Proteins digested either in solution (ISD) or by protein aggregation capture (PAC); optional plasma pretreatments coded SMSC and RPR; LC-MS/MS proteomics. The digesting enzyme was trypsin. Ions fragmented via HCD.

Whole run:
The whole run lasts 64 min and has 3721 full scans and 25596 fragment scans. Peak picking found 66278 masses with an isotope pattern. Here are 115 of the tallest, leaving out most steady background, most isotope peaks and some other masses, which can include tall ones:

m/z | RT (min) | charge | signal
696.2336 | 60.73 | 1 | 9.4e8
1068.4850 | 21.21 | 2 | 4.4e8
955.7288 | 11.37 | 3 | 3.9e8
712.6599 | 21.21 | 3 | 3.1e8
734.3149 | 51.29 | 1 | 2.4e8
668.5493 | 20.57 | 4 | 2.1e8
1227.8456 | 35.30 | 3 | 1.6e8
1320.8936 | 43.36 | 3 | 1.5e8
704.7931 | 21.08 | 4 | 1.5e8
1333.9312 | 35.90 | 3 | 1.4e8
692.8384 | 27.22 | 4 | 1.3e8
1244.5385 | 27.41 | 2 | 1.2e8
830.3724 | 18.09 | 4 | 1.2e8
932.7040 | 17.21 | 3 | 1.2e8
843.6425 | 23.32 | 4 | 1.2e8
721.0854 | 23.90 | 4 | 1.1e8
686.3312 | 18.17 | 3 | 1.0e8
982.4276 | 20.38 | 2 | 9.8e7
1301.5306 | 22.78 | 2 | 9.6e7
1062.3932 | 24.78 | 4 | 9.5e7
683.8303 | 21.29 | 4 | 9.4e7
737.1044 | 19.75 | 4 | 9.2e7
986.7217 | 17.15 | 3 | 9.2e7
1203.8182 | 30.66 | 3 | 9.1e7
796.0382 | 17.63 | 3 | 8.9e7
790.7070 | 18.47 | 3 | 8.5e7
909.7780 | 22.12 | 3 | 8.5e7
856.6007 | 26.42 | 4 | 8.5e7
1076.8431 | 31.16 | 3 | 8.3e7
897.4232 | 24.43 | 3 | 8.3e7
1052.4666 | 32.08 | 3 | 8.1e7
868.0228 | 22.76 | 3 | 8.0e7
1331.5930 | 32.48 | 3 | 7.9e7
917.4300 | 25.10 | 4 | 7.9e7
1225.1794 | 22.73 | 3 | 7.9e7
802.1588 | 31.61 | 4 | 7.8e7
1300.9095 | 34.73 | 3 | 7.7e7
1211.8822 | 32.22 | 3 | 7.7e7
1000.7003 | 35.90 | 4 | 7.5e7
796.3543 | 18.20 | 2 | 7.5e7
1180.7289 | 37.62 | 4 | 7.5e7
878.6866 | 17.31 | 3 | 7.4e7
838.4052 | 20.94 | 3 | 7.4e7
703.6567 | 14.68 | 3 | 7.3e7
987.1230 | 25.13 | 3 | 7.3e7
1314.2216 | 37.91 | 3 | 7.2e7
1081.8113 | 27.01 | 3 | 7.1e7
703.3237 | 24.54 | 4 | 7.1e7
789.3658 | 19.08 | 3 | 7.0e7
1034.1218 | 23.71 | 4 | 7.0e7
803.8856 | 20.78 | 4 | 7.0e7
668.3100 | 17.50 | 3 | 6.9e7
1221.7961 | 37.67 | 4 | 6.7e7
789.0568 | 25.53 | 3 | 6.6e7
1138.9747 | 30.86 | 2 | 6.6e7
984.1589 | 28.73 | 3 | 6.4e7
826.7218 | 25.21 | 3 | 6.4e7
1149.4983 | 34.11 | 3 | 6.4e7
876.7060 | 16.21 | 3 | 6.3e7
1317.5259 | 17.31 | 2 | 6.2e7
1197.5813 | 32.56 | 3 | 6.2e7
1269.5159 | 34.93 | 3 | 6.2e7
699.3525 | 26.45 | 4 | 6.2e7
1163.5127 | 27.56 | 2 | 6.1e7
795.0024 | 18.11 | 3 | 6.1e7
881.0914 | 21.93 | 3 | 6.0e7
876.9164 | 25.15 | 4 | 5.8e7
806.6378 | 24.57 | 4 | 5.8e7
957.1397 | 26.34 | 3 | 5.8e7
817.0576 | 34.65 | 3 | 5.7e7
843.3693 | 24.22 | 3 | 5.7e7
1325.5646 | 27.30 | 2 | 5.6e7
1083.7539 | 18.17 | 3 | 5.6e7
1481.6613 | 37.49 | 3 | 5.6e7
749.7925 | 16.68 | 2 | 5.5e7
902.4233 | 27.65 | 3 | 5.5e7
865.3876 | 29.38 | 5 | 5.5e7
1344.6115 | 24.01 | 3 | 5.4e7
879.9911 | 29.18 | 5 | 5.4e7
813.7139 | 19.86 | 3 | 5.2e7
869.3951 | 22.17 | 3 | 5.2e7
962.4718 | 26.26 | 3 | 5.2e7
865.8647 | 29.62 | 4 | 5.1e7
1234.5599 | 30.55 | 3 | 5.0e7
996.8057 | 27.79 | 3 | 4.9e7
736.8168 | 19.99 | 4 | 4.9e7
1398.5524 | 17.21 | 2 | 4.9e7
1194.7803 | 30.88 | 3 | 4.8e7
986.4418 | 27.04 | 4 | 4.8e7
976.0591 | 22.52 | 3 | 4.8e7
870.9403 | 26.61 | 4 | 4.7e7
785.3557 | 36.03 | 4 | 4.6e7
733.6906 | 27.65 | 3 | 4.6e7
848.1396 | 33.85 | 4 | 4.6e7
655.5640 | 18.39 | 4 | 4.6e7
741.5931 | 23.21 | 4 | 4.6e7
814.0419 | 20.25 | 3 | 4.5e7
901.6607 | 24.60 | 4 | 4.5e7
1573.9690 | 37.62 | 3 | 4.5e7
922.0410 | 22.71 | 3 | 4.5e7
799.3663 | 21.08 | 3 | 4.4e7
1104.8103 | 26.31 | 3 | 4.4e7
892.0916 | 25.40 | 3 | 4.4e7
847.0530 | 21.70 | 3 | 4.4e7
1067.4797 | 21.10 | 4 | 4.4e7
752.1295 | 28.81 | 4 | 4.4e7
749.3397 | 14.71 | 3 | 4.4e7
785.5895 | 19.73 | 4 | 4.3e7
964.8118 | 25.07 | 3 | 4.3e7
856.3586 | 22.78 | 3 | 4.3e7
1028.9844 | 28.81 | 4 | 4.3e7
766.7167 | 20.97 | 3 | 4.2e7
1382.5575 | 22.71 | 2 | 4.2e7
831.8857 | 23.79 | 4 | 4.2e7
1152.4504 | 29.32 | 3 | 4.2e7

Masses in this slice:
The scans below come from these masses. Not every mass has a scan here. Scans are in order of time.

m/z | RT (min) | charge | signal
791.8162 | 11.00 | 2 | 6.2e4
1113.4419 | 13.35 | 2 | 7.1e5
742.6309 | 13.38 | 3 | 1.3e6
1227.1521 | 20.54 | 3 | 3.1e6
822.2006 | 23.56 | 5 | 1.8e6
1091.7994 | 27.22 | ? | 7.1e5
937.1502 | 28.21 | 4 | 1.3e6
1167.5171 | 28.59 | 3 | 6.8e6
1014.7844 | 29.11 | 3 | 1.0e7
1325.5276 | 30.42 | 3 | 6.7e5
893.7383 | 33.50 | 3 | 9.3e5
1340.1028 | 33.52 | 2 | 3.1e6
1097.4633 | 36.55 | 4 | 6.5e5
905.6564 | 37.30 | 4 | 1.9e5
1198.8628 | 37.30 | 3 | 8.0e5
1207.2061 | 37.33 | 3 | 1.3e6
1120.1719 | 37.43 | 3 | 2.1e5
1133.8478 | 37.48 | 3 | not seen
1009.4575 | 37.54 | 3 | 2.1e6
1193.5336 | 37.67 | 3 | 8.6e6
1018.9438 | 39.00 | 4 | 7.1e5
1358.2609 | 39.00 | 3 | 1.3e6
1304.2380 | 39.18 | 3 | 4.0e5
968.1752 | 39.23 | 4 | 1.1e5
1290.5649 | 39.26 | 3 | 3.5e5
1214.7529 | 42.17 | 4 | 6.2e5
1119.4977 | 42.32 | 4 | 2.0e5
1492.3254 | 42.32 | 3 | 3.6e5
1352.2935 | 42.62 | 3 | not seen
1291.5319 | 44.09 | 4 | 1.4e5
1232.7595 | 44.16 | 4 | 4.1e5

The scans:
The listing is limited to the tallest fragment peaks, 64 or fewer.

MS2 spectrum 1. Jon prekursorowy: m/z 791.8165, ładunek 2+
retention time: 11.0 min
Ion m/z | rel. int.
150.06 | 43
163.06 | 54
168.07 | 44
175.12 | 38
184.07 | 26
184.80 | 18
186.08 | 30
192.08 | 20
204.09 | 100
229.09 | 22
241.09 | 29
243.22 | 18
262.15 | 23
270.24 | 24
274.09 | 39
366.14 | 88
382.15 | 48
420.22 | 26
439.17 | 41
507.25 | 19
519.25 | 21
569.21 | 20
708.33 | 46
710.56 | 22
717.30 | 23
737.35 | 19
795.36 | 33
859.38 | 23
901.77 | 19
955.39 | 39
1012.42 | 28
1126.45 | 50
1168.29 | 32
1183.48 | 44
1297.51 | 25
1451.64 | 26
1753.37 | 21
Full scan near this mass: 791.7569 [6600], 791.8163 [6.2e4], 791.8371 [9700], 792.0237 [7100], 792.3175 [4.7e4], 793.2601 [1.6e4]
Leading candidate: GGGGGGGGGGGC[+57.0215]SGSGSSASR, probability 0.99
Ions assigned:
* 175.12 = y1
* 262.15 = y2
* 420.22 = y4
* 507.25 = y5
* 708.33 = y8
* 795.36 = y9
* 955.39 = y10
* 1012.42 = y11
* 1126.45 = y13
* 1183.48 = y14
* 1297.51 = y16
* 229.09 = b4
* 382.15 = b7-H2O
* 439.17 = b8-H2O

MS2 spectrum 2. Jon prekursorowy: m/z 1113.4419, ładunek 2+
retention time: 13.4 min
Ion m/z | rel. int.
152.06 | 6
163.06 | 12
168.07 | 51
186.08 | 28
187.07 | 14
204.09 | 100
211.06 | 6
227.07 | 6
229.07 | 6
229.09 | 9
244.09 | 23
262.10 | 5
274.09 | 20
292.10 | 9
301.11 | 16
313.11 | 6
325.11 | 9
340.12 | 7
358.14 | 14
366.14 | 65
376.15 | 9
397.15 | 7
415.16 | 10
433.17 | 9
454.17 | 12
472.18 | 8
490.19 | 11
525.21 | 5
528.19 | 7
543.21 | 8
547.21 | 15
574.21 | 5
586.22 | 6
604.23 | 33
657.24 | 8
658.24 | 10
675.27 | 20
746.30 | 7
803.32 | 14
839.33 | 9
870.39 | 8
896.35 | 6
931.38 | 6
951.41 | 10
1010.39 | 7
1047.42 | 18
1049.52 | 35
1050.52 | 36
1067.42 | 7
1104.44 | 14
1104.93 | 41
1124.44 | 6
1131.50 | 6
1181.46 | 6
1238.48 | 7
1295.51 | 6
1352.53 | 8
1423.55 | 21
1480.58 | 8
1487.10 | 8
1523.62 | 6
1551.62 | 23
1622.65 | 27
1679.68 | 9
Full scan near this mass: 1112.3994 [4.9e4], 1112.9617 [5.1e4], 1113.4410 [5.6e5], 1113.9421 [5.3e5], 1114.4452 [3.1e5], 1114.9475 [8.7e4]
Leading candidate: TDNAGDQHGGGGGGGGGAGAAGGGGGGEN, probability 0.99
Ions assigned:
* 262.10 = y2
* 376.15 = y4
* 433.17 = y5
* 490.19 = y6
* 547.21 = y7
* 604.23 = y8
* 675.27 = y9
* 746.30 = y10
* 803.32 = y11
* 931.38 = y13
* 574.21 = b6
* 839.33 = b8
* 896.35 = b9
* 1010.39 = b11
* 1067.42 = b12
* 1124.44 = b13
* 1181.46 = b14
* 1238.48 = b15
* 1295.51 = b16
* 1352.53 = b17
* 1423.55 = b18
* 1480.58 = b19
* 1551.62 = b20
* 1622.65 = b21
* 1679.68 = b22
* 1047.42 = b28^2+
* 244.09 = y2-H2O
* 301.11 = y3-H2O
* 358.14 = y4-H2O
* 415.16 = y5-H2O
* 472.18 = y6-H2O
* 586.22 = y8-H2O
* 658.24 = y9-NH3
* 313.11 = b3-H2O
* 1523.62 = a20
* 1104.44 = parent-H2O^2+
* 1104.93 = parent-NH3^2+
* 187.07 = internal-GE
* 229.09 = internal-GGGG

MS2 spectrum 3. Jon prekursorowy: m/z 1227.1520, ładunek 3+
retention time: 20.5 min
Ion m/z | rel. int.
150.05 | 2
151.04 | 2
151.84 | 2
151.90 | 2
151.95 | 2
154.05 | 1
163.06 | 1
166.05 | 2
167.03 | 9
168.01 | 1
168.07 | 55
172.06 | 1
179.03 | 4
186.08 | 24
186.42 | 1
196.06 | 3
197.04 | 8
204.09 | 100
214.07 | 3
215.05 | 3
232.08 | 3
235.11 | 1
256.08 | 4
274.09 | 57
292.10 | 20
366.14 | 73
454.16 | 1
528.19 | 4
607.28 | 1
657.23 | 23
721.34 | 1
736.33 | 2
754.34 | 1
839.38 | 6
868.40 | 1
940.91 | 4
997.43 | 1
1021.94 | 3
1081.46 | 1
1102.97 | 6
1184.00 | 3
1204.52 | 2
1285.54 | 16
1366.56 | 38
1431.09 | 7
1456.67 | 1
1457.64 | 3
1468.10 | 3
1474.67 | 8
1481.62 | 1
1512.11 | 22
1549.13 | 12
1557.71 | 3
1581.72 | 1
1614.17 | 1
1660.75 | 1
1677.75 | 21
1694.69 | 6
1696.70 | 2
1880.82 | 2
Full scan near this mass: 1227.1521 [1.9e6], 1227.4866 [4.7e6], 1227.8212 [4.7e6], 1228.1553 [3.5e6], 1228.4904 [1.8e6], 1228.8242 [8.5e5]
Leading candidate: YAEDKFN[+2204.7724]ETTEK, probability 0.90
Ions assigned:
* 721.34 = y6
* 235.11 = b2
* 607.28 = b5
* 754.34 = b6
* 868.40 = b7
* 997.43 = b8
* 736.33 = b6-H2O
* 1081.46 = b9-NH3
* 168.07 = HexNAc-2H2O
* 186.08 = HexNAc-H2O
* 204.09 = HexNAc
* 274.09 = NeuAc-H2O
* 292.10 = NeuAc
* 366.14 = HexHexNAc
* 528.19 = Hex2HexNAc
* 657.23 = HexHexNAcNeuAc
* 839.38 = Y1^2+
* 940.91 = Y2^2+
* 1021.94 = Y3^2+
* 1102.97 = Y4^2+
* 1184.00 = Y5^2+
* 1474.67 = Y0
* 1677.75 = Y1
* 1880.82 = Y2

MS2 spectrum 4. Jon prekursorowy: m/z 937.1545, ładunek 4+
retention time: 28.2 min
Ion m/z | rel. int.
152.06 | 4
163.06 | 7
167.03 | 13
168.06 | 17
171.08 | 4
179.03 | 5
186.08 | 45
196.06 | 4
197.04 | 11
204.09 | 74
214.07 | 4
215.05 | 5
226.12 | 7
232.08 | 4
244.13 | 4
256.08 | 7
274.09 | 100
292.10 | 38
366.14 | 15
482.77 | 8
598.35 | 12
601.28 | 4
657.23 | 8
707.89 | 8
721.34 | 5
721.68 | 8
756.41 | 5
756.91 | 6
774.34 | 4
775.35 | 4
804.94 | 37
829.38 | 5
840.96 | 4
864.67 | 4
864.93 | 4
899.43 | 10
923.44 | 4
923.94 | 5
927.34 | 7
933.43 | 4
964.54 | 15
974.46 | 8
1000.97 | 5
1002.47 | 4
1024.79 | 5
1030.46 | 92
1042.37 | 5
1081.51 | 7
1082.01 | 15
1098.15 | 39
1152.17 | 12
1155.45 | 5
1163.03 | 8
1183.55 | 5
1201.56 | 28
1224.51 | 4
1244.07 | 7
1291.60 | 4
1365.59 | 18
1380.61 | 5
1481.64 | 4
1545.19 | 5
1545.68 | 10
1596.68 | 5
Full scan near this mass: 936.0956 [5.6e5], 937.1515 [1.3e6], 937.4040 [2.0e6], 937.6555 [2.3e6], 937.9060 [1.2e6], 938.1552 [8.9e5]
Leading candidate: no peptide assigned

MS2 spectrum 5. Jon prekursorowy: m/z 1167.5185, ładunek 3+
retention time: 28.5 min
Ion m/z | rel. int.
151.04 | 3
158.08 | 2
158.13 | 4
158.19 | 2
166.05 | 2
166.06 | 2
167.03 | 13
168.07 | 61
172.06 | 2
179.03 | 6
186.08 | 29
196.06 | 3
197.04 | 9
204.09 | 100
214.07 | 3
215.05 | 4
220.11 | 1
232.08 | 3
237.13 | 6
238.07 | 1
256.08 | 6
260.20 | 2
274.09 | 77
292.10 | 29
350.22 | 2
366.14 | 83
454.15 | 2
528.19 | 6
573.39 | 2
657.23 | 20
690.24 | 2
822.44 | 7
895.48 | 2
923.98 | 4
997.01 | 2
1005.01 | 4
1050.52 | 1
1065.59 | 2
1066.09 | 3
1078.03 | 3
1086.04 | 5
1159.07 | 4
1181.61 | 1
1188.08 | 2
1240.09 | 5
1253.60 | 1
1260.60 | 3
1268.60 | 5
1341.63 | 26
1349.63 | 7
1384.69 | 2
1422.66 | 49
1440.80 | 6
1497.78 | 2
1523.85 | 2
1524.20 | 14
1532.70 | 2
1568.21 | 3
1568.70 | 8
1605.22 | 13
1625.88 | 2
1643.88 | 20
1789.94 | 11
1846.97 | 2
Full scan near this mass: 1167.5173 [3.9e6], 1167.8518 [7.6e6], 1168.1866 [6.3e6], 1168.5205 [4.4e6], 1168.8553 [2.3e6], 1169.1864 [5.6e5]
Leading candidate: VHIN[+2059.7349]TTSDSILLK, probability 0.90
Ions assigned:
* 260.20 = y2
* 573.39 = y5
* 237.13 = b2
* 350.22 = b3
* 1181.61 = b11
* 1050.52 = b10-H2O
* 168.07 = HexNAc-2H2O
* 186.08 = HexNAc-H2O
* 204.09 = HexNAc
* 274.09 = NeuAc-H2O
* 292.10 = NeuAc
* 366.14 = HexHexNAc
* 528.19 = Hex2HexNAc
* 657.23 = HexHexNAcNeuAc
* 822.44 = Y1^2+
* 895.48 = Y1+Fuc^2+
* 923.98 = Y2^2+
* 997.01 = Y2+Fuc^2+
* 1005.01 = Y3^2+
* 1086.04 = Y4^2+
* 1440.80 = Y0
* 1643.88 = Y1
* 1789.94 = Y1+Fuc
* 1846.97 = Y2

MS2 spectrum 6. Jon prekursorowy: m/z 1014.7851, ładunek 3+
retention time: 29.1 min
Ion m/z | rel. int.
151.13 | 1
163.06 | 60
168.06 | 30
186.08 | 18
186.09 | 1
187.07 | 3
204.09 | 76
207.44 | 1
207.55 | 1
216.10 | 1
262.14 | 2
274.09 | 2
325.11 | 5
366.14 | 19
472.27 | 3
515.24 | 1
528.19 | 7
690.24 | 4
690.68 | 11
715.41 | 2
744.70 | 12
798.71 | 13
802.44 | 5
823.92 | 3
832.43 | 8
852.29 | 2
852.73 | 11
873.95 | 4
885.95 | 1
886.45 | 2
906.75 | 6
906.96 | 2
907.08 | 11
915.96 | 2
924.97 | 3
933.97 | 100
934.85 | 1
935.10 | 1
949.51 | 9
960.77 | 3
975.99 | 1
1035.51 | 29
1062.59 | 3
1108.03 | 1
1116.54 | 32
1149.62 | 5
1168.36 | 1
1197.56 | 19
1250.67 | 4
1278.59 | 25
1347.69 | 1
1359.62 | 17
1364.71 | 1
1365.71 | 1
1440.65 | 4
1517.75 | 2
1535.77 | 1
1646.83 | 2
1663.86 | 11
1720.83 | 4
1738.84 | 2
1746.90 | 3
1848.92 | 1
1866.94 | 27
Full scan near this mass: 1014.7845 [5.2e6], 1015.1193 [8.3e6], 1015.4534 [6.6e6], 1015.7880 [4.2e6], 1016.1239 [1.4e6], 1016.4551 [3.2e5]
Leading candidate: GELN[+1378.4757]TSIFSSRPIDK, probability 0.90
Ions assigned:
* 262.14 = y2
* 472.27 = y4
* 715.41 = y6
* 802.44 = y7
* 949.51 = y8
* 1062.59 = y9
* 1149.62 = y10
* 1250.67 = y11
* 1364.71 = y12
* 187.07 = b2
* 515.24 = b5
* 1517.75 = b14
* 1347.69 = y12-NH3
* 168.06 = HexNAc-2H2O
* 186.08 = HexNAc-H2O
* 204.09 = HexNAc
* 366.14 = HexHexNAc
* 528.19 = Hex2HexNAc
* 690.68 = Y2^3+
* 744.70 = Y3^3+
* 798.71 = Y4^3+
* 832.43 = Y0^2+
* 852.73 = Y5^3+
* 933.97 = Y1^2+
* 1035.51 = Y2^2+
* 1116.54 = Y3^2+
* 1197.56 = Y4^2+
* 1278.59 = Y5^2+
* 1663.86 = Y0
* 1866.94 = Y1
* 216.10 = internal-NT
* 1365.71 = y12 isotope

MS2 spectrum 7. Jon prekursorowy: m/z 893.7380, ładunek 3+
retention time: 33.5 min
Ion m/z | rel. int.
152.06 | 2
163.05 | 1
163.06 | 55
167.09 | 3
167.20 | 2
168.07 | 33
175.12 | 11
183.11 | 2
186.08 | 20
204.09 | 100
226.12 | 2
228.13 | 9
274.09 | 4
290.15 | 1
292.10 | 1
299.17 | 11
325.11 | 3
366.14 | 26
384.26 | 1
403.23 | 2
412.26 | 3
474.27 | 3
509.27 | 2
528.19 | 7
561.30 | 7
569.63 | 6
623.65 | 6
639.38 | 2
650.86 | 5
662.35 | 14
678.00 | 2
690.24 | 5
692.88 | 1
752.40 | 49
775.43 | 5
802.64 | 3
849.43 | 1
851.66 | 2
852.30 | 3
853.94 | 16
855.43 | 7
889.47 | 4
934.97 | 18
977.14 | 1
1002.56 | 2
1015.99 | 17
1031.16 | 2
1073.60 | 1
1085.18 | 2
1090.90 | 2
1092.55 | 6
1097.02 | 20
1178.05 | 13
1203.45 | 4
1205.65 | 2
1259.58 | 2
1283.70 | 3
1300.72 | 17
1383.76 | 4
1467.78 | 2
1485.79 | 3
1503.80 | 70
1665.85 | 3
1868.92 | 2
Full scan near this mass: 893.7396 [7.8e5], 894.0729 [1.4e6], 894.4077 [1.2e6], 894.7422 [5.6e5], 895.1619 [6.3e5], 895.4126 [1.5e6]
Leading candidate: LNAINITSALDR with an N-glycan of about 1378 Da, composition not settled, probability 0.90
Ions assigned:
* 175.12 = y1
* 290.15 = y2
* 403.23 = y3
* 474.27 = y4
* 561.30 = y5
* 662.35 = y6
* 775.43 = y7
* 889.47 = y8
* 1002.56 = y9
* 1073.60 = y10
* 228.13 = b2
* 299.17 = b3
* 412.26 = b4
* 639.38 = b6
* 509.27 = b5-NH3
* 384.26 = a4
* 168.07 = HexNAc-2H2O
* 186.08 = HexNAc-H2O
* 204.09 = HexNAc
* 366.14 = HexHexNAc
* 528.19 = Hex2HexNAc
* 569.63 = Y2^3+
* 623.65 = Y3^3+
* 650.86 = Y0^2+
* 752.40 = Y1^2+
* 853.94 = Y2^2+
* 934.97 = Y3^2+
* 1015.99 = Y4^2+
* 1097.02 = Y5^2+
* 1300.72 = Y0
* 1503.80 = Y1
* 1868.92 = Y3

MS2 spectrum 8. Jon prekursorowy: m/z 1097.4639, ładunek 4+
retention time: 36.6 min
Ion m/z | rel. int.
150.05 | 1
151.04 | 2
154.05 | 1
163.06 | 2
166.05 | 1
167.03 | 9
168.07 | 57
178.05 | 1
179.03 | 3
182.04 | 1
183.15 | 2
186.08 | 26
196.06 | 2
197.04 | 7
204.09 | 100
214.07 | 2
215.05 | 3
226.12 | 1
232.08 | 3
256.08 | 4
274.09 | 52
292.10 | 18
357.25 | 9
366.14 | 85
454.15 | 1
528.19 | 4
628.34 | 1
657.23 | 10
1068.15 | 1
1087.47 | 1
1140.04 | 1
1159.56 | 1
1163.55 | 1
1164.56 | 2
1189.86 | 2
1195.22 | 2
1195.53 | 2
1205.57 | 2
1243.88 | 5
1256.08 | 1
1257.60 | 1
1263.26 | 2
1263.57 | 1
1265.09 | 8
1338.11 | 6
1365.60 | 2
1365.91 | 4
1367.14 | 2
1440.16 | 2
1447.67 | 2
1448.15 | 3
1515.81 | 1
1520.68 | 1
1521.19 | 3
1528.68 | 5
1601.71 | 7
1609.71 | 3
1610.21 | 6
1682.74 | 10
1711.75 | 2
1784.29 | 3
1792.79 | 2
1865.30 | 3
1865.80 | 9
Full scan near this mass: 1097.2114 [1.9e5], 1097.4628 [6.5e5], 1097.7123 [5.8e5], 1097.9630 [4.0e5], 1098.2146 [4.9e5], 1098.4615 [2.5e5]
Leading candidate: unknown

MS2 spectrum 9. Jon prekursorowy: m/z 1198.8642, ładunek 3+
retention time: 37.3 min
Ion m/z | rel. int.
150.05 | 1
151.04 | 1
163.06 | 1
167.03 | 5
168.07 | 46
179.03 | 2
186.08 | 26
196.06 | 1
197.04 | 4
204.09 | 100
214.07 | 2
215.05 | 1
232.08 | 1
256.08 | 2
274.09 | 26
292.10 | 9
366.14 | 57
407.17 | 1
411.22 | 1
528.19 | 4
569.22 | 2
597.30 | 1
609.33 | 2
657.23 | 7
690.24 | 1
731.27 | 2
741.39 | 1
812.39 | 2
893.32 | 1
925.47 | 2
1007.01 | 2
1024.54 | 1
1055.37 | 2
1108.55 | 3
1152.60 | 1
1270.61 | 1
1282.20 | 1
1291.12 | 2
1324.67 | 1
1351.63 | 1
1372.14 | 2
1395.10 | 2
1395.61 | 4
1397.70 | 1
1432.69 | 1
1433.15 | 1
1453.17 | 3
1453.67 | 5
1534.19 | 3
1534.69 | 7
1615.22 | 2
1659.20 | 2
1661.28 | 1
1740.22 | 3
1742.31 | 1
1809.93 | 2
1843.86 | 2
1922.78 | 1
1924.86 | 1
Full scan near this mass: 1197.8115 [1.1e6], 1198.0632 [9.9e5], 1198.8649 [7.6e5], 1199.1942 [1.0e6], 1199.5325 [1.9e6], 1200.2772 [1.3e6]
Leading candidate: LNDTTLQVLNTWYTK carrying about 1785 Da of N-glycan of unsettled composition, probability 0.90
Ions assigned:
* 411.22 = y3
* 597.30 = y4
* 812.39 = y6
* 925.47 = y7
* 1024.54 = y8
* 1152.60 = y9
* 168.07 = HexNAc-2H2O
* 186.08 = HexNAc-H2O
* 204.09 = HexNAc
* 366.14 = HexHexNAc
* 528.19 = Hex2HexNAc
* 1007.01 = Y1^2+
* 1108.55 = Y2^2+
* 1270.61 = Y4^2+
* 1351.63 = Y5^2+
* 1809.93 = Y0

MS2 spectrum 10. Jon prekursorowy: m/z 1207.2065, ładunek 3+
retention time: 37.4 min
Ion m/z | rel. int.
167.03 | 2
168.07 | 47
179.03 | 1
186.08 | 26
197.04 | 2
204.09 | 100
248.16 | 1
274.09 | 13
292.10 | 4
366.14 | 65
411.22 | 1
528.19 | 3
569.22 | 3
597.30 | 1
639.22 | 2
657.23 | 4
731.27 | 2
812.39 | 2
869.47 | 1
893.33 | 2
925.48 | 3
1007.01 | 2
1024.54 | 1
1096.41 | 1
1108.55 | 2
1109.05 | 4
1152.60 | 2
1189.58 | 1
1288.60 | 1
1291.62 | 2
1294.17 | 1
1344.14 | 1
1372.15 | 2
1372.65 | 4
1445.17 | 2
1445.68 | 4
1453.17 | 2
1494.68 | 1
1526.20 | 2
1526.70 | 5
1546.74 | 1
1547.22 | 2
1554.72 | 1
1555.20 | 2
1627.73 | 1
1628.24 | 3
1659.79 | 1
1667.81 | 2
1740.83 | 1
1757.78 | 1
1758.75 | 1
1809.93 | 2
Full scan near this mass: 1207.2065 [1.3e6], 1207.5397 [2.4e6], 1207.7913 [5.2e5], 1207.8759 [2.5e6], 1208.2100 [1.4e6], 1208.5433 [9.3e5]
Leading candidate: LNDTTLQVLNTWYTK with an N-glycan of about 1810 Da, composition not settled, probability 0.90
Ions assigned:
* 248.16 = y2
* 411.22 = y3
* 597.30 = y4
* 812.39 = y6
* 925.48 = y7
* 1024.54 = y8
* 1152.60 = y9
* 168.07 = HexNAc-2H2O
* 186.08 = HexNAc-H2O
* 204.09 = HexNAc
* 366.14 = HexHexNAc
* 528.19 = Hex2HexNAc
* 1007.01 = Y1^2+
* 1108.55 = Y2^2+
* 1189.58 = Y3^2+
* 1809.93 = Y0
* 1109.05 = Y2^2+ isotope

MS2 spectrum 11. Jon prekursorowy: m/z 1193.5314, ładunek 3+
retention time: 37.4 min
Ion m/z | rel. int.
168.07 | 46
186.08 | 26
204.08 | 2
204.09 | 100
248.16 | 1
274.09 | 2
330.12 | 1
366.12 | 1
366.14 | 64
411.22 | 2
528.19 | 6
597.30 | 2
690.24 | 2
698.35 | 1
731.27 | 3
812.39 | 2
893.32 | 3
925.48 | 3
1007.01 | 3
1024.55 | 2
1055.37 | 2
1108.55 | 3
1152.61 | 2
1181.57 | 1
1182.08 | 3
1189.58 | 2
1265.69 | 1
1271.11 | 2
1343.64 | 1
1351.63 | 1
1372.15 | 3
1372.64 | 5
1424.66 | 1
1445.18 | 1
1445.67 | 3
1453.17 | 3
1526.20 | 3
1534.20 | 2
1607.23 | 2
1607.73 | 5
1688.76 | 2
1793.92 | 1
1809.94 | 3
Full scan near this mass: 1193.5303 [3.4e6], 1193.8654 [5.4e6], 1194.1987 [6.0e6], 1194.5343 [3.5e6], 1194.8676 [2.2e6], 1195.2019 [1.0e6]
Leading candidate: LNDTTLQVLNTWYTK with an N-glycan of about 1769 Da, composition not settled, probability 0.90
Ions assigned:
* 248.16 = y2
* 411.22 = y3
* 597.30 = y4
* 698.35 = y5
* 812.39 = y6
* 925.48 = y7
* 1024.55 = y8
* 1152.61 = y9
* 1265.69 = y10
* 168.07 = HexNAc-2H2O
* 186.08 = HexNAc-H2O
* 204.09 = HexNAc
* 366.14 = HexHexNAc
* 528.19 = Hex2HexNAc
* 1007.01 = Y1^2+
* 1108.55 = Y2^2+
* 1181.57 = Y2+Fuc^2+
* 1189.58 = Y3^2+
* 1351.63 = Y5^2+
* 1809.94 = Y0
* 1182.08 = Y2+Fuc^2+ isotope

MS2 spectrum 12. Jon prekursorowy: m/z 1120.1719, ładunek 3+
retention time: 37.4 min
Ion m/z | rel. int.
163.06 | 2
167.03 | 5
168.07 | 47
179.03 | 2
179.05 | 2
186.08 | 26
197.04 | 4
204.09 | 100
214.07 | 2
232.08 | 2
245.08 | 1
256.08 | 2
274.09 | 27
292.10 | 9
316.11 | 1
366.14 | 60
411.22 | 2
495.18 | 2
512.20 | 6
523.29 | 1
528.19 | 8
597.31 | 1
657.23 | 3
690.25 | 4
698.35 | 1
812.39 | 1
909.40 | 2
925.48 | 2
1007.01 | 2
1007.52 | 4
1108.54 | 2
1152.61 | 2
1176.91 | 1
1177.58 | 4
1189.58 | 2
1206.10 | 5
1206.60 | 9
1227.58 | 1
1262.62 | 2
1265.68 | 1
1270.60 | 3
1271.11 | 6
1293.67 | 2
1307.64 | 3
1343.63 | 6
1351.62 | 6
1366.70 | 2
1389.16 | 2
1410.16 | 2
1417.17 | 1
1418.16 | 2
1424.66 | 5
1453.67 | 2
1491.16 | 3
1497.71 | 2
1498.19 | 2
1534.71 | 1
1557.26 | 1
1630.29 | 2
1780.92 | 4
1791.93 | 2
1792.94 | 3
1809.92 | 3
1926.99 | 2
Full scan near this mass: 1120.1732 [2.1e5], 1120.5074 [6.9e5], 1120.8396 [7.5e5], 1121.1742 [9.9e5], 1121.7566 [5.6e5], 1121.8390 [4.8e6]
Leading candidate: LNDTTLQVLNTWYTK, glycosylated (about 1549 Da of glycan, composition uncertain), probability 0.90
Ions assigned:
* 411.22 = y3
* 597.31 = y4
* 698.35 = y5
* 812.39 = y6
* 925.48 = y7
* 1152.61 = y9
* 1265.68 = y10
* 1007.52 = y8-NH3
* 168.07 = HexNAc-2H2O
* 186.08 = HexNAc-H2O
* 204.09 = HexNAc
* 274.09 = NeuAc-H2O
* 292.10 = NeuAc
* 366.14 = HexHexNAc
* 528.19 = Hex2HexNAc
* 657.23 = HexHexNAcNeuAc
* 1007.01 = Y1^2+
* 1108.54 = Y2^2+
* 1189.58 = Y3^2+
* 1270.60 = Y4^2+
* 1351.62 = Y5^2+
* 1809.92 = Y0
* 1271.11 = Y4^2+ isotope

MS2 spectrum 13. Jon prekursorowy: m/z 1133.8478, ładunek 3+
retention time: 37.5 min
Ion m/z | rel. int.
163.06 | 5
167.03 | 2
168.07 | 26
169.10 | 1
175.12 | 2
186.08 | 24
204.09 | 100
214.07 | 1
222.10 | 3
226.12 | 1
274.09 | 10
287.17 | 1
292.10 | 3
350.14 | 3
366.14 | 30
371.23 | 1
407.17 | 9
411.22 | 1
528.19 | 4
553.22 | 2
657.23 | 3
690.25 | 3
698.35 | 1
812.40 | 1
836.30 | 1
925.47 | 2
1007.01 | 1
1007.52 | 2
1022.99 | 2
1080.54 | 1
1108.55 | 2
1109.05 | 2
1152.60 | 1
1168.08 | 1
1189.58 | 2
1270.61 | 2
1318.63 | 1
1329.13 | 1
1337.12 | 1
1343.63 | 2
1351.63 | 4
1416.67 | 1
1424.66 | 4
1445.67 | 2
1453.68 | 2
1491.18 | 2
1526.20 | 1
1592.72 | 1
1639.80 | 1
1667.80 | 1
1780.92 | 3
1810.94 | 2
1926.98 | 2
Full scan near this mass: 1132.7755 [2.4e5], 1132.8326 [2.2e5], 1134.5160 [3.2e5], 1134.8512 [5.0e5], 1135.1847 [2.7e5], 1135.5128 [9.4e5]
Leading candidate: LN[+1589.5714]DTTLQVLNTWYTK, probability 0.90
Ions assigned:
* 411.22 = y3
* 698.35 = y5
* 812.40 = y6
* 925.47 = y7
* 1152.60 = y9
* 1007.52 = y8-NH3
* 168.07 = HexNAc-2H2O
* 186.08 = HexNAc-H2O
* 204.09 = HexNAc
* 274.09 = NeuAc-H2O
* 292.10 = NeuAc
* 366.14 = HexHexNAc
* 528.19 = Hex2HexNAc
* 657.23 = HexHexNAcNeuAc
* 1007.01 = Y1^2+
* 1108.55 = Y2^2+
* 1189.58 = Y3^2+
* 1270.61 = Y4^2+
* 1351.63 = Y5^2+
* 1109.05 = Y2^2+ isotope

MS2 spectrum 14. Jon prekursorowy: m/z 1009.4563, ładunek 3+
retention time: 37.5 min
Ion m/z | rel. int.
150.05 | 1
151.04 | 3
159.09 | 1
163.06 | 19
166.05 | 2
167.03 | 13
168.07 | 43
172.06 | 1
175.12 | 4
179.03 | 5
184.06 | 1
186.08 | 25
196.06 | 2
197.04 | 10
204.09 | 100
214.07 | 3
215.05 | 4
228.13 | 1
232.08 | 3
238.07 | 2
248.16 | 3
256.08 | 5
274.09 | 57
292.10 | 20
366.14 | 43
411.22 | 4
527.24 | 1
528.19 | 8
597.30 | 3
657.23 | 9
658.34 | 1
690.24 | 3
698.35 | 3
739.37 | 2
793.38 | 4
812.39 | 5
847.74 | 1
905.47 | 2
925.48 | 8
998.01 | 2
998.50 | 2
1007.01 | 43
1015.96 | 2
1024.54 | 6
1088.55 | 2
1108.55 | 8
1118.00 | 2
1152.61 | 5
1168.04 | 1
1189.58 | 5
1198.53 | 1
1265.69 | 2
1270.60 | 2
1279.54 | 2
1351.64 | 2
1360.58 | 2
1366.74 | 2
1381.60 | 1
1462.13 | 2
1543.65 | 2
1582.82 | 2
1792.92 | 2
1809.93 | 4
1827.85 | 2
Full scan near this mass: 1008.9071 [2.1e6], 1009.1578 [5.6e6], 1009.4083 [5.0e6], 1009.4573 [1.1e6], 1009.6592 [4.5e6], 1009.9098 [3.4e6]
Leading candidate: LNDTTLQVLNTWYTK, glycosylated (about 1216 Da of glycan, composition uncertain), probability 0.90
Ions assigned:
* 248.16 = y2
* 411.22 = y3
* 597.30 = y4
* 698.35 = y5
* 812.39 = y6
* 925.48 = y7
* 1024.54 = y8
* 1152.61 = y9
* 1265.69 = y10
* 1366.74 = y11
* 1582.82 = y13
* 228.13 = b2
* 658.34 = b6
* 527.24 = b5-H2O
* 168.07 = HexNAc-2H2O
* 186.08 = HexNAc-H2O
* 204.09 = HexNAc
* 366.14 = HexHexNAc
* 528.19 = Hex2HexNAc
* 739.37 = Y2^3+
* 793.38 = Y3^3+
* 905.47 = Y0^2+
* 1007.01 = Y1^2+
* 1108.55 = Y2^2+
* 1189.58 = Y3^2+
* 1270.60 = Y4^2+
* 1809.93 = Y0
* 159.09 = imm. W

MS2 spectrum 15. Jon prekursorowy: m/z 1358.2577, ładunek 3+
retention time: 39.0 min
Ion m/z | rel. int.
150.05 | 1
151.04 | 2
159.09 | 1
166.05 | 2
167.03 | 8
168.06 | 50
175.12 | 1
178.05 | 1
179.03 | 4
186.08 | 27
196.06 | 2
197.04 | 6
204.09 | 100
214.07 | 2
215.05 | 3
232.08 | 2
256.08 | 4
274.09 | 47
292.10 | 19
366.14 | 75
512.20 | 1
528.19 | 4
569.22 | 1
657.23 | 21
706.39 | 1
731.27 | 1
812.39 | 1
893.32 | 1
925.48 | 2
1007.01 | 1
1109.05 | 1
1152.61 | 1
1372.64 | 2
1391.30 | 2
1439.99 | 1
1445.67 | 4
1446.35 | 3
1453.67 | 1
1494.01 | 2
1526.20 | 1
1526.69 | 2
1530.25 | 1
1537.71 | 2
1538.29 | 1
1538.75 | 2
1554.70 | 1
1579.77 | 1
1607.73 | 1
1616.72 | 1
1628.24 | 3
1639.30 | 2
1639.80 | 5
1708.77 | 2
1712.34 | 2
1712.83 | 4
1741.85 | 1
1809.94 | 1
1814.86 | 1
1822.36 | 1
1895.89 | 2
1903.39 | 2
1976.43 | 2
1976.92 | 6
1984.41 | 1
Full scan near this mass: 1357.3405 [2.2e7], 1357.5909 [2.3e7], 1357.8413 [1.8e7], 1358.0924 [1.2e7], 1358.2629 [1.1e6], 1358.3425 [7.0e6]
Leading candidate: LN[+2262.8143]DTTLQVLNTWYTK, probability 0.90
Ions assigned:
* 812.39 = y6
* 925.48 = y7
* 1152.61 = y9
* 168.06 = HexNAc-2H2O
* 186.08 = HexNAc-H2O
* 204.09 = HexNAc
* 274.09 = NeuAc-H2O
* 292.10 = NeuAc
* 366.14 = HexHexNAc
* 512.20 = HexHexNAcFuc
* 528.19 = Hex2HexNAc
* 657.23 = HexHexNAcNeuAc
* 1007.01 = Y1^2+
* 1809.94 = Y0
* 159.09 = imm. W

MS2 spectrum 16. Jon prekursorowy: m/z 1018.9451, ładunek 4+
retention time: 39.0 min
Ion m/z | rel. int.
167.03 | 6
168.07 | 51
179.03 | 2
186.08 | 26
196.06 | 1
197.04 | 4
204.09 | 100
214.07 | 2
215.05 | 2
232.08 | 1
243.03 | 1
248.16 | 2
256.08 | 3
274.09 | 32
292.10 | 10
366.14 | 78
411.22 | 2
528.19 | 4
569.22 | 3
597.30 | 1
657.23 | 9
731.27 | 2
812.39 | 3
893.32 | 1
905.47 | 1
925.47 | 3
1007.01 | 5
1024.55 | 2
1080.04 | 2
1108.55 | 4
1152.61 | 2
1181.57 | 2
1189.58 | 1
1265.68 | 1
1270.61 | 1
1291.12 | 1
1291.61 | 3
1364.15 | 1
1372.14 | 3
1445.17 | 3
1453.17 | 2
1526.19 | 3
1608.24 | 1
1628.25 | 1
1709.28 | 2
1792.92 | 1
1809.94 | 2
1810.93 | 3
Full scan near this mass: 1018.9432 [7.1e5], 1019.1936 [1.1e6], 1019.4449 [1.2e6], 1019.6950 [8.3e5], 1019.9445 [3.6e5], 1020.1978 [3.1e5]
Leading candidate: LN[+2262.8143]DTTLQVLNTWYTK, probability 0.90
Ions assigned:
* 248.16 = y2
* 411.22 = y3
* 597.30 = y4
* 812.39 = y6
* 925.47 = y7
* 1024.55 = y8
* 1152.61 = y9
* 1265.68 = y10
* 168.07 = HexNAc-2H2O
* 186.08 = HexNAc-H2O
* 204.09 = HexNAc
* 274.09 = NeuAc-H2O
* 292.10 = NeuAc
* 366.14 = HexHexNAc
* 528.19 = Hex2HexNAc
* 657.23 = HexHexNAcNeuAc
* 905.47 = Y0^2+
* 1007.01 = Y1^2+
* 1080.04 = Y1+Fuc^2+
* 1108.55 = Y2^2+
* 1181.57 = Y2+Fuc^2+
* 1189.58 = Y3^2+
* 1270.61 = Y4^2+
* 1809.94 = Y0
* 1810.93 = Y0 isotope

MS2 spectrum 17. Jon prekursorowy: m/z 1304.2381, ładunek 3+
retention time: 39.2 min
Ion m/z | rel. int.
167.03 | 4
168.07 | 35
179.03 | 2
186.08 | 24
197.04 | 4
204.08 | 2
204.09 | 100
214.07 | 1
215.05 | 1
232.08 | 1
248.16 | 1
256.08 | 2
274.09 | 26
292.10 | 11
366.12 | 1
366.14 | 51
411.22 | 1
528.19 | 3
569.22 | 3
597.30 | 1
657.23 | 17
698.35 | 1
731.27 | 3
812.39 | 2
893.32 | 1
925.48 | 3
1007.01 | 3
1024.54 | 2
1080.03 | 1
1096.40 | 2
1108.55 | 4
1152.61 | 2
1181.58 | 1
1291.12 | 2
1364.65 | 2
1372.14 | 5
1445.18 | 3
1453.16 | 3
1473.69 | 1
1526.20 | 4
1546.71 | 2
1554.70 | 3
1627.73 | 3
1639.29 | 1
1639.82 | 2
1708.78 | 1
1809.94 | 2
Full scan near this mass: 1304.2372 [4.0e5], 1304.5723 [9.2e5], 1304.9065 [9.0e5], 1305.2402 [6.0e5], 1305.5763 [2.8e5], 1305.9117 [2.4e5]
Leading candidate: LN[+2100.7615]DTTLQVLNTWYTK, probability 0.90
Ions assigned:
* 248.16 = y2
* 411.22 = y3
* 597.30 = y4
* 698.35 = y5
* 812.39 = y6
* 925.48 = y7
* 1024.54 = y8
* 1152.61 = y9
* 168.07 = HexNAc-2H2O
* 186.08 = HexNAc-H2O
* 204.09 = HexNAc
* 274.09 = NeuAc-H2O
* 292.10 = NeuAc
* 366.14 = HexHexNAc
* 528.19 = Hex2HexNAc
* 657.23 = HexHexNAcNeuAc
* 1007.01 = Y1^2+
* 1080.03 = Y1+Fuc^2+
* 1108.55 = Y2^2+
* 1181.58 = Y2+Fuc^2+
* 1809.94 = Y0

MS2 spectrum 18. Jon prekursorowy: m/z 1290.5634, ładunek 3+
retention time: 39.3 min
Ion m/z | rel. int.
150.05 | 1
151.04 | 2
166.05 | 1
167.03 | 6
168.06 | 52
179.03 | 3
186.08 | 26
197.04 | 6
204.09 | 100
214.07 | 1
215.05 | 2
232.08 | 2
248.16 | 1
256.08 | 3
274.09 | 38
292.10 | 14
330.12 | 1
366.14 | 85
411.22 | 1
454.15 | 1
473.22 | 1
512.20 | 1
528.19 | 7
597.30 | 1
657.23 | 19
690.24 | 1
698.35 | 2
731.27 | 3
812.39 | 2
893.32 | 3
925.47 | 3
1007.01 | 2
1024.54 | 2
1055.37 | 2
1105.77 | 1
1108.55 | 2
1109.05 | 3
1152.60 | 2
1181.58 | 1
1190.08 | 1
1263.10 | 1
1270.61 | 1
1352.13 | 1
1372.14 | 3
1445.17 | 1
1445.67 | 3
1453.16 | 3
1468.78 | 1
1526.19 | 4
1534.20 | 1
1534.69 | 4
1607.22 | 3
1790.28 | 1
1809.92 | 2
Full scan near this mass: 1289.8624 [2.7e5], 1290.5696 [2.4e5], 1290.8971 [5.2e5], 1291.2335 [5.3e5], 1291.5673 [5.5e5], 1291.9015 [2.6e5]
Leading candidate: LN[+2059.7349]DTTLQVLNTWYTK, probability 0.90
Ions assigned:
* 248.16 = y2
* 411.22 = y3
* 597.30 = y4
* 698.35 = y5
* 812.39 = y6
* 925.47 = y7
* 1024.54 = y8
* 1152.60 = y9
* 168.06 = HexNAc-2H2O
* 186.08 = HexNAc-H2O
* 204.09 = HexNAc
* 274.09 = NeuAc-H2O
* 292.10 = NeuAc
* 366.14 = HexHexNAc
* 512.20 = HexHexNAcFuc
* 528.19 = Hex2HexNAc
* 657.23 = HexHexNAcNeuAc
* 1007.01 = Y1^2+
* 1108.55 = Y2^2+
* 1181.58 = Y2+Fuc^2+
* 1270.61 = Y4^2+
* 1809.92 = Y0
* 1109.05 = Y2^2+ isotope

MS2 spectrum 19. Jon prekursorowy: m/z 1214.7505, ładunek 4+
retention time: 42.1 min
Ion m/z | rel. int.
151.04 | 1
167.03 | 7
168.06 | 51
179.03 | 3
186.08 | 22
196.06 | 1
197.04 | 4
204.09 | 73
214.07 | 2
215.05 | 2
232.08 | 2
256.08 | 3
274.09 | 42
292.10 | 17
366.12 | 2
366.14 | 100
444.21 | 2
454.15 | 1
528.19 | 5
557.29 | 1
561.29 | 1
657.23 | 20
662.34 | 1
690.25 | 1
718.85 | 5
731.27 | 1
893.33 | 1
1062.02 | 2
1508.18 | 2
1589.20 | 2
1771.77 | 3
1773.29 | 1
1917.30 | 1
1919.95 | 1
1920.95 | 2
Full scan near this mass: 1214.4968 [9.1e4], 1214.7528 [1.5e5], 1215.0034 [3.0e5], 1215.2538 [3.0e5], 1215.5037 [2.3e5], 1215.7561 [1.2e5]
Leading candidate: not identified

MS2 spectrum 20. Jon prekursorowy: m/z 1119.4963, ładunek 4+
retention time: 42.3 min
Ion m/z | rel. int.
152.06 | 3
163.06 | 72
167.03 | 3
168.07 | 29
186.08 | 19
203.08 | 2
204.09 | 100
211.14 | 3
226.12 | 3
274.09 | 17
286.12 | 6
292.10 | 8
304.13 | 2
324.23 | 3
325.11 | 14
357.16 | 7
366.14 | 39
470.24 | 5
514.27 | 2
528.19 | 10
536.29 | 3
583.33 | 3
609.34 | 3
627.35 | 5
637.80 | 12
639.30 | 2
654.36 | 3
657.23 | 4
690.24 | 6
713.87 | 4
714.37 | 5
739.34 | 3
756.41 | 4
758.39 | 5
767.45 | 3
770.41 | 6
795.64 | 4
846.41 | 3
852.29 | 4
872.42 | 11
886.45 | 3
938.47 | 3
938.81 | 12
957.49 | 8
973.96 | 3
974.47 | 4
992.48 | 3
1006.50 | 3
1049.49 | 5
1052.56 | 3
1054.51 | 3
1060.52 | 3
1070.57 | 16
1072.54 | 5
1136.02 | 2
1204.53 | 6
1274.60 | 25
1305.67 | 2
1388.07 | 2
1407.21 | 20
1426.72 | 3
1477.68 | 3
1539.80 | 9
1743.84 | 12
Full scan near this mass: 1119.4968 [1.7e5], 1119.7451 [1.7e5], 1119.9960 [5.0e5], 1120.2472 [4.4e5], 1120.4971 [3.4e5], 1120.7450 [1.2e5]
Leading candidate: MATPLLMQALPMGALPQGPMQNATK with an N-glycan of about 1865 Da, composition not settled, probability 0.90
Ions assigned:
* 846.41 = y8
* 974.47 = y9
* 203.08 = b2
* 304.13 = b3
* 514.27 = b5
* 627.35 = b6
* 758.39 = b7
* 886.45 = b8
* 957.49 = b9
* 1070.57 = b10
* 1426.72 = b14
* 1539.80 = b15
* 286.12 = b3-H2O
* 609.34 = b6-H2O
* 1052.56 = b10-H2O
* 168.07 = HexNAc-2H2O
* 186.08 = HexNAc-H2O
* 204.09 = HexNAc
* 366.14 = HexHexNAc
* 528.19 = Hex2HexNAc
* 938.47 = Y1^3+
* 1305.67 = Y0^2+
* 1407.21 = Y1^2+
* 211.14 = internal-PL
* 226.12 = internal-PQ
* 324.23 = internal-PLL
* 357.16 = internal-PMQ
* 470.24 = internal-PMGAL
* 583.33 = internal-PLLMQ
* 654.36 = internal-PLLMQA

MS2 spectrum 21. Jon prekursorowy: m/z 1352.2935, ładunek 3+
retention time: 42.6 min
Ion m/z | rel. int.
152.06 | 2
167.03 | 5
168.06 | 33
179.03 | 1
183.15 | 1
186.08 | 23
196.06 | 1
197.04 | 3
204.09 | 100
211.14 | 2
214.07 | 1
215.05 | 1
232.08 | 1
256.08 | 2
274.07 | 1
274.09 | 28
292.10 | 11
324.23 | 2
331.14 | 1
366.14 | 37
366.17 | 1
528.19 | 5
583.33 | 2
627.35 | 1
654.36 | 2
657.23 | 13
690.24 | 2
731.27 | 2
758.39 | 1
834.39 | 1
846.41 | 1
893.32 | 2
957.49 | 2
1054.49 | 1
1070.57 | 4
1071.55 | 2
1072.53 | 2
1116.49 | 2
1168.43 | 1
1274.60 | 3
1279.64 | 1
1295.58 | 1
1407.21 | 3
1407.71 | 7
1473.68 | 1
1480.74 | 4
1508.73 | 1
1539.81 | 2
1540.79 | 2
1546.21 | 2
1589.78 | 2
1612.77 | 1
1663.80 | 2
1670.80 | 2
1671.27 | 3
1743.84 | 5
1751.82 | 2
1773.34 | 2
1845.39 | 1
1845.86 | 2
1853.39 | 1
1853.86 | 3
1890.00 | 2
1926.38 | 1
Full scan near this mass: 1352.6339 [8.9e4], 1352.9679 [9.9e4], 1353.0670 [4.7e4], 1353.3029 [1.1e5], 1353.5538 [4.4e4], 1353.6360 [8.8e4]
Leading candidate: MATPLLMQALPMGALPQGPMQNATK plus an N-glycan near 1445 Da; its composition is open, probability 0.90
Ions assigned:
* 846.41 = y8
* 627.35 = b6
* 758.39 = b7
* 957.49 = b9
* 1070.57 = b10
* 1539.81 = b15
* 1054.49 = y10-NH3
* 168.06 = HexNAc-2H2O
* 186.08 = HexNAc-H2O
* 204.09 = HexNAc
* 366.14 = HexHexNAc
* 528.19 = Hex2HexNAc
* 1407.21 = Y1^2+
* 1508.73 = Y2^2+
* 1589.78 = Y3^2+
* 1670.80 = Y4^2+
* 1751.82 = Y5^2+
* 183.15 = internal-PL-CO
* 211.14 = internal-PL
* 324.23 = internal-PLL
* 331.14 = internal-MQA
* 583.33 = internal-PLLMQ
* 654.36 = internal-PLLMQA
* 1407.71 = Y1^2+ isotope

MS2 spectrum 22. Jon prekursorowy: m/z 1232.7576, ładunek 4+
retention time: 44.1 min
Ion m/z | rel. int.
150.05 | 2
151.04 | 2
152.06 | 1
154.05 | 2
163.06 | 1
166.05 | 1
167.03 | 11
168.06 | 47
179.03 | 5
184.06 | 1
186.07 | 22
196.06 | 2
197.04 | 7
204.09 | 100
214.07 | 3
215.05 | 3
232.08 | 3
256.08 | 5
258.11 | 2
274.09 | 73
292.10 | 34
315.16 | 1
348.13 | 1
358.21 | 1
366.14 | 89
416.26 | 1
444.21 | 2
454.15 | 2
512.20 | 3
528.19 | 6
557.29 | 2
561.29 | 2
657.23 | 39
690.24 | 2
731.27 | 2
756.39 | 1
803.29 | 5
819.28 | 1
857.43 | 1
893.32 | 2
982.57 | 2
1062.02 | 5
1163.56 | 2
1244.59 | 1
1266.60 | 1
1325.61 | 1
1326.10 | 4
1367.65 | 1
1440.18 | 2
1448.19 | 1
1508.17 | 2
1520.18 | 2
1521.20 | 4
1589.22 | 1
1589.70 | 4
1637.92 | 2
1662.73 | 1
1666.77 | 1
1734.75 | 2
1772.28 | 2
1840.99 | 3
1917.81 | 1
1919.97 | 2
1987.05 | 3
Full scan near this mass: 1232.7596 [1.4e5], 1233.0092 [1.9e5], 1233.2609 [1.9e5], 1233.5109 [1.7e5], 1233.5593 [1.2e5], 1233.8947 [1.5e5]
Leading candidate: SVQEIQATFFYFTPN[+3007.0580]K as its M+1 isotope, probability 0.90
Ions assigned:
* 358.21 = y3
* 315.16 = b3
* 444.21 = b4
* 557.29 = b5
* 756.39 = b7
* 857.43 = b8
* 168.06 = HexNAc-2H2O
* 186.07 = HexNAc-H2O
* 204.09 = HexNAc
* 274.09 = NeuAc-H2O
* 292.10 = NeuAc
* 366.14 = HexHexNAc
* 512.20 = HexHexNAcFuc
* 528.19 = Hex2HexNAc
* 657.23 = HexHexNAcNeuAc
* 1062.02 = Y1^2+
* 1163.56 = Y2^2+
* 1244.59 = Y3^2+
* 1325.61 = Y4^2+
* 258.11 = internal-QE

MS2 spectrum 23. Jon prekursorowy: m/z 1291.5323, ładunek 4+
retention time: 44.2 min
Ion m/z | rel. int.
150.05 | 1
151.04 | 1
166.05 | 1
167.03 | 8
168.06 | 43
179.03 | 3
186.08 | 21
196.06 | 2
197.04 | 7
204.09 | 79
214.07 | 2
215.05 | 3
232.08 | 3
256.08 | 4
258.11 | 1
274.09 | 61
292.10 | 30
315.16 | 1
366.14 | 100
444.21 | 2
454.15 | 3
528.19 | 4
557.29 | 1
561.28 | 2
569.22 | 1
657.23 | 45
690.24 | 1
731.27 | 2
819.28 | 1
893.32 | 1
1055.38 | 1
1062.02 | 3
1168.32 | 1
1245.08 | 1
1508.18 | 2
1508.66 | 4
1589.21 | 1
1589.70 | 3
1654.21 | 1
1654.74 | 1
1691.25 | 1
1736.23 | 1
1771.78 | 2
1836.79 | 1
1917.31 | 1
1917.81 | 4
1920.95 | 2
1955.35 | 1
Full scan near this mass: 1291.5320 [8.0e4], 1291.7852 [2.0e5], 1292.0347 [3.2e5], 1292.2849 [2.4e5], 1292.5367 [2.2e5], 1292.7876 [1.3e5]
Leading candidate: no confident match

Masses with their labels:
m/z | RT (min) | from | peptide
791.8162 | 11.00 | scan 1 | GGGGGGGGGGGC[+57.0215]SGSGSSASR
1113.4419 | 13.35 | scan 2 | TDNAGDQHGGGGGGGGGAGAAGGGGGGEN
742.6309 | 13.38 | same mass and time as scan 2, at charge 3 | TDNAGDQHGGGGGGGGGAGAAGGGGGGEN
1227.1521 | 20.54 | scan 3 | YAEDKFN[+2204.7724]ETTEK
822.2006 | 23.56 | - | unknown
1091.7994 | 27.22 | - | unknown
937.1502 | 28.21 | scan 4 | unknown
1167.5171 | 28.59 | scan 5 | VHIN[+2059.7349]TTSDSILLK
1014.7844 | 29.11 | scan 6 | GELN[+1378.4757]TSIFSSRPIDK
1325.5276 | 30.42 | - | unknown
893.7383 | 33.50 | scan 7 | LNAINITSALDR with an N-glycan of about 1378 Da, composition not settled
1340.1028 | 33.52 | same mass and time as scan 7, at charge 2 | LNAINITSALDR carrying about 1378 Da of N-glycan of unsettled composition
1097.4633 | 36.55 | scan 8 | unknown
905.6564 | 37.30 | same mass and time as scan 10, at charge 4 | LNDTTLQVLNTWYTK, glycosylated (about 1810 Da of glycan, composition uncertain)
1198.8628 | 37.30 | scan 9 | LNDTTLQVLNTWYTK, glycosylated (about 1785 Da of glycan, composition uncertain)
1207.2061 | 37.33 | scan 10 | LNDTTLQVLNTWYTK with an N-glycan of about 1810 Da, composition not settled
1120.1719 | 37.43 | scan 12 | LNDTTLQVLNTWYTK plus an N-glycan near 1549 Da; its composition is open
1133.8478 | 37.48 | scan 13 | LN[+1589.5714]DTTLQVLNTWYTK
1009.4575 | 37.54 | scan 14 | LNDTTLQVLNTWYTK plus an N-glycan near 1216 Da; its composition is open
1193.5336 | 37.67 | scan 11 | LNDTTLQVLNTWYTK carrying about 1769 Da of N-glycan of unsettled composition
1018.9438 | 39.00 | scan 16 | LN[+2262.8143]DTTLQVLNTWYTK
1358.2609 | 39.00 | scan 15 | LN[+2262.8143]DTTLQVLNTWYTK
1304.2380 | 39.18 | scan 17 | LN[+2100.7615]DTTLQVLNTWYTK
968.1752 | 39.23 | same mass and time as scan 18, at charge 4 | LN[+2059.7349]DTTLQVLNTWYTK
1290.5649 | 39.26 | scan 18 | LN[+2059.7349]DTTLQVLNTWYTK
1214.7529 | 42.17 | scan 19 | unknown
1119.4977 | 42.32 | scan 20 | MATPLLMQALPMGALPQGPMQNATK carrying about 1865 Da of N-glycan of unsettled composition
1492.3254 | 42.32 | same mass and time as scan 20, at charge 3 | MATPLLMQALPMGALPQGPMQNATK plus an N-glycan near 1865 Da; its composition is open
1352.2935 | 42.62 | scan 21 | MATPLLMQALPMGALPQGPMQNATK with an N-glycan of about 1445 Da, composition not settled
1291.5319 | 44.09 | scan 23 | unknown
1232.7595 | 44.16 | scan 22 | SVQEIQATFFYFTPN[+3007.0580]K as its M+1 isotope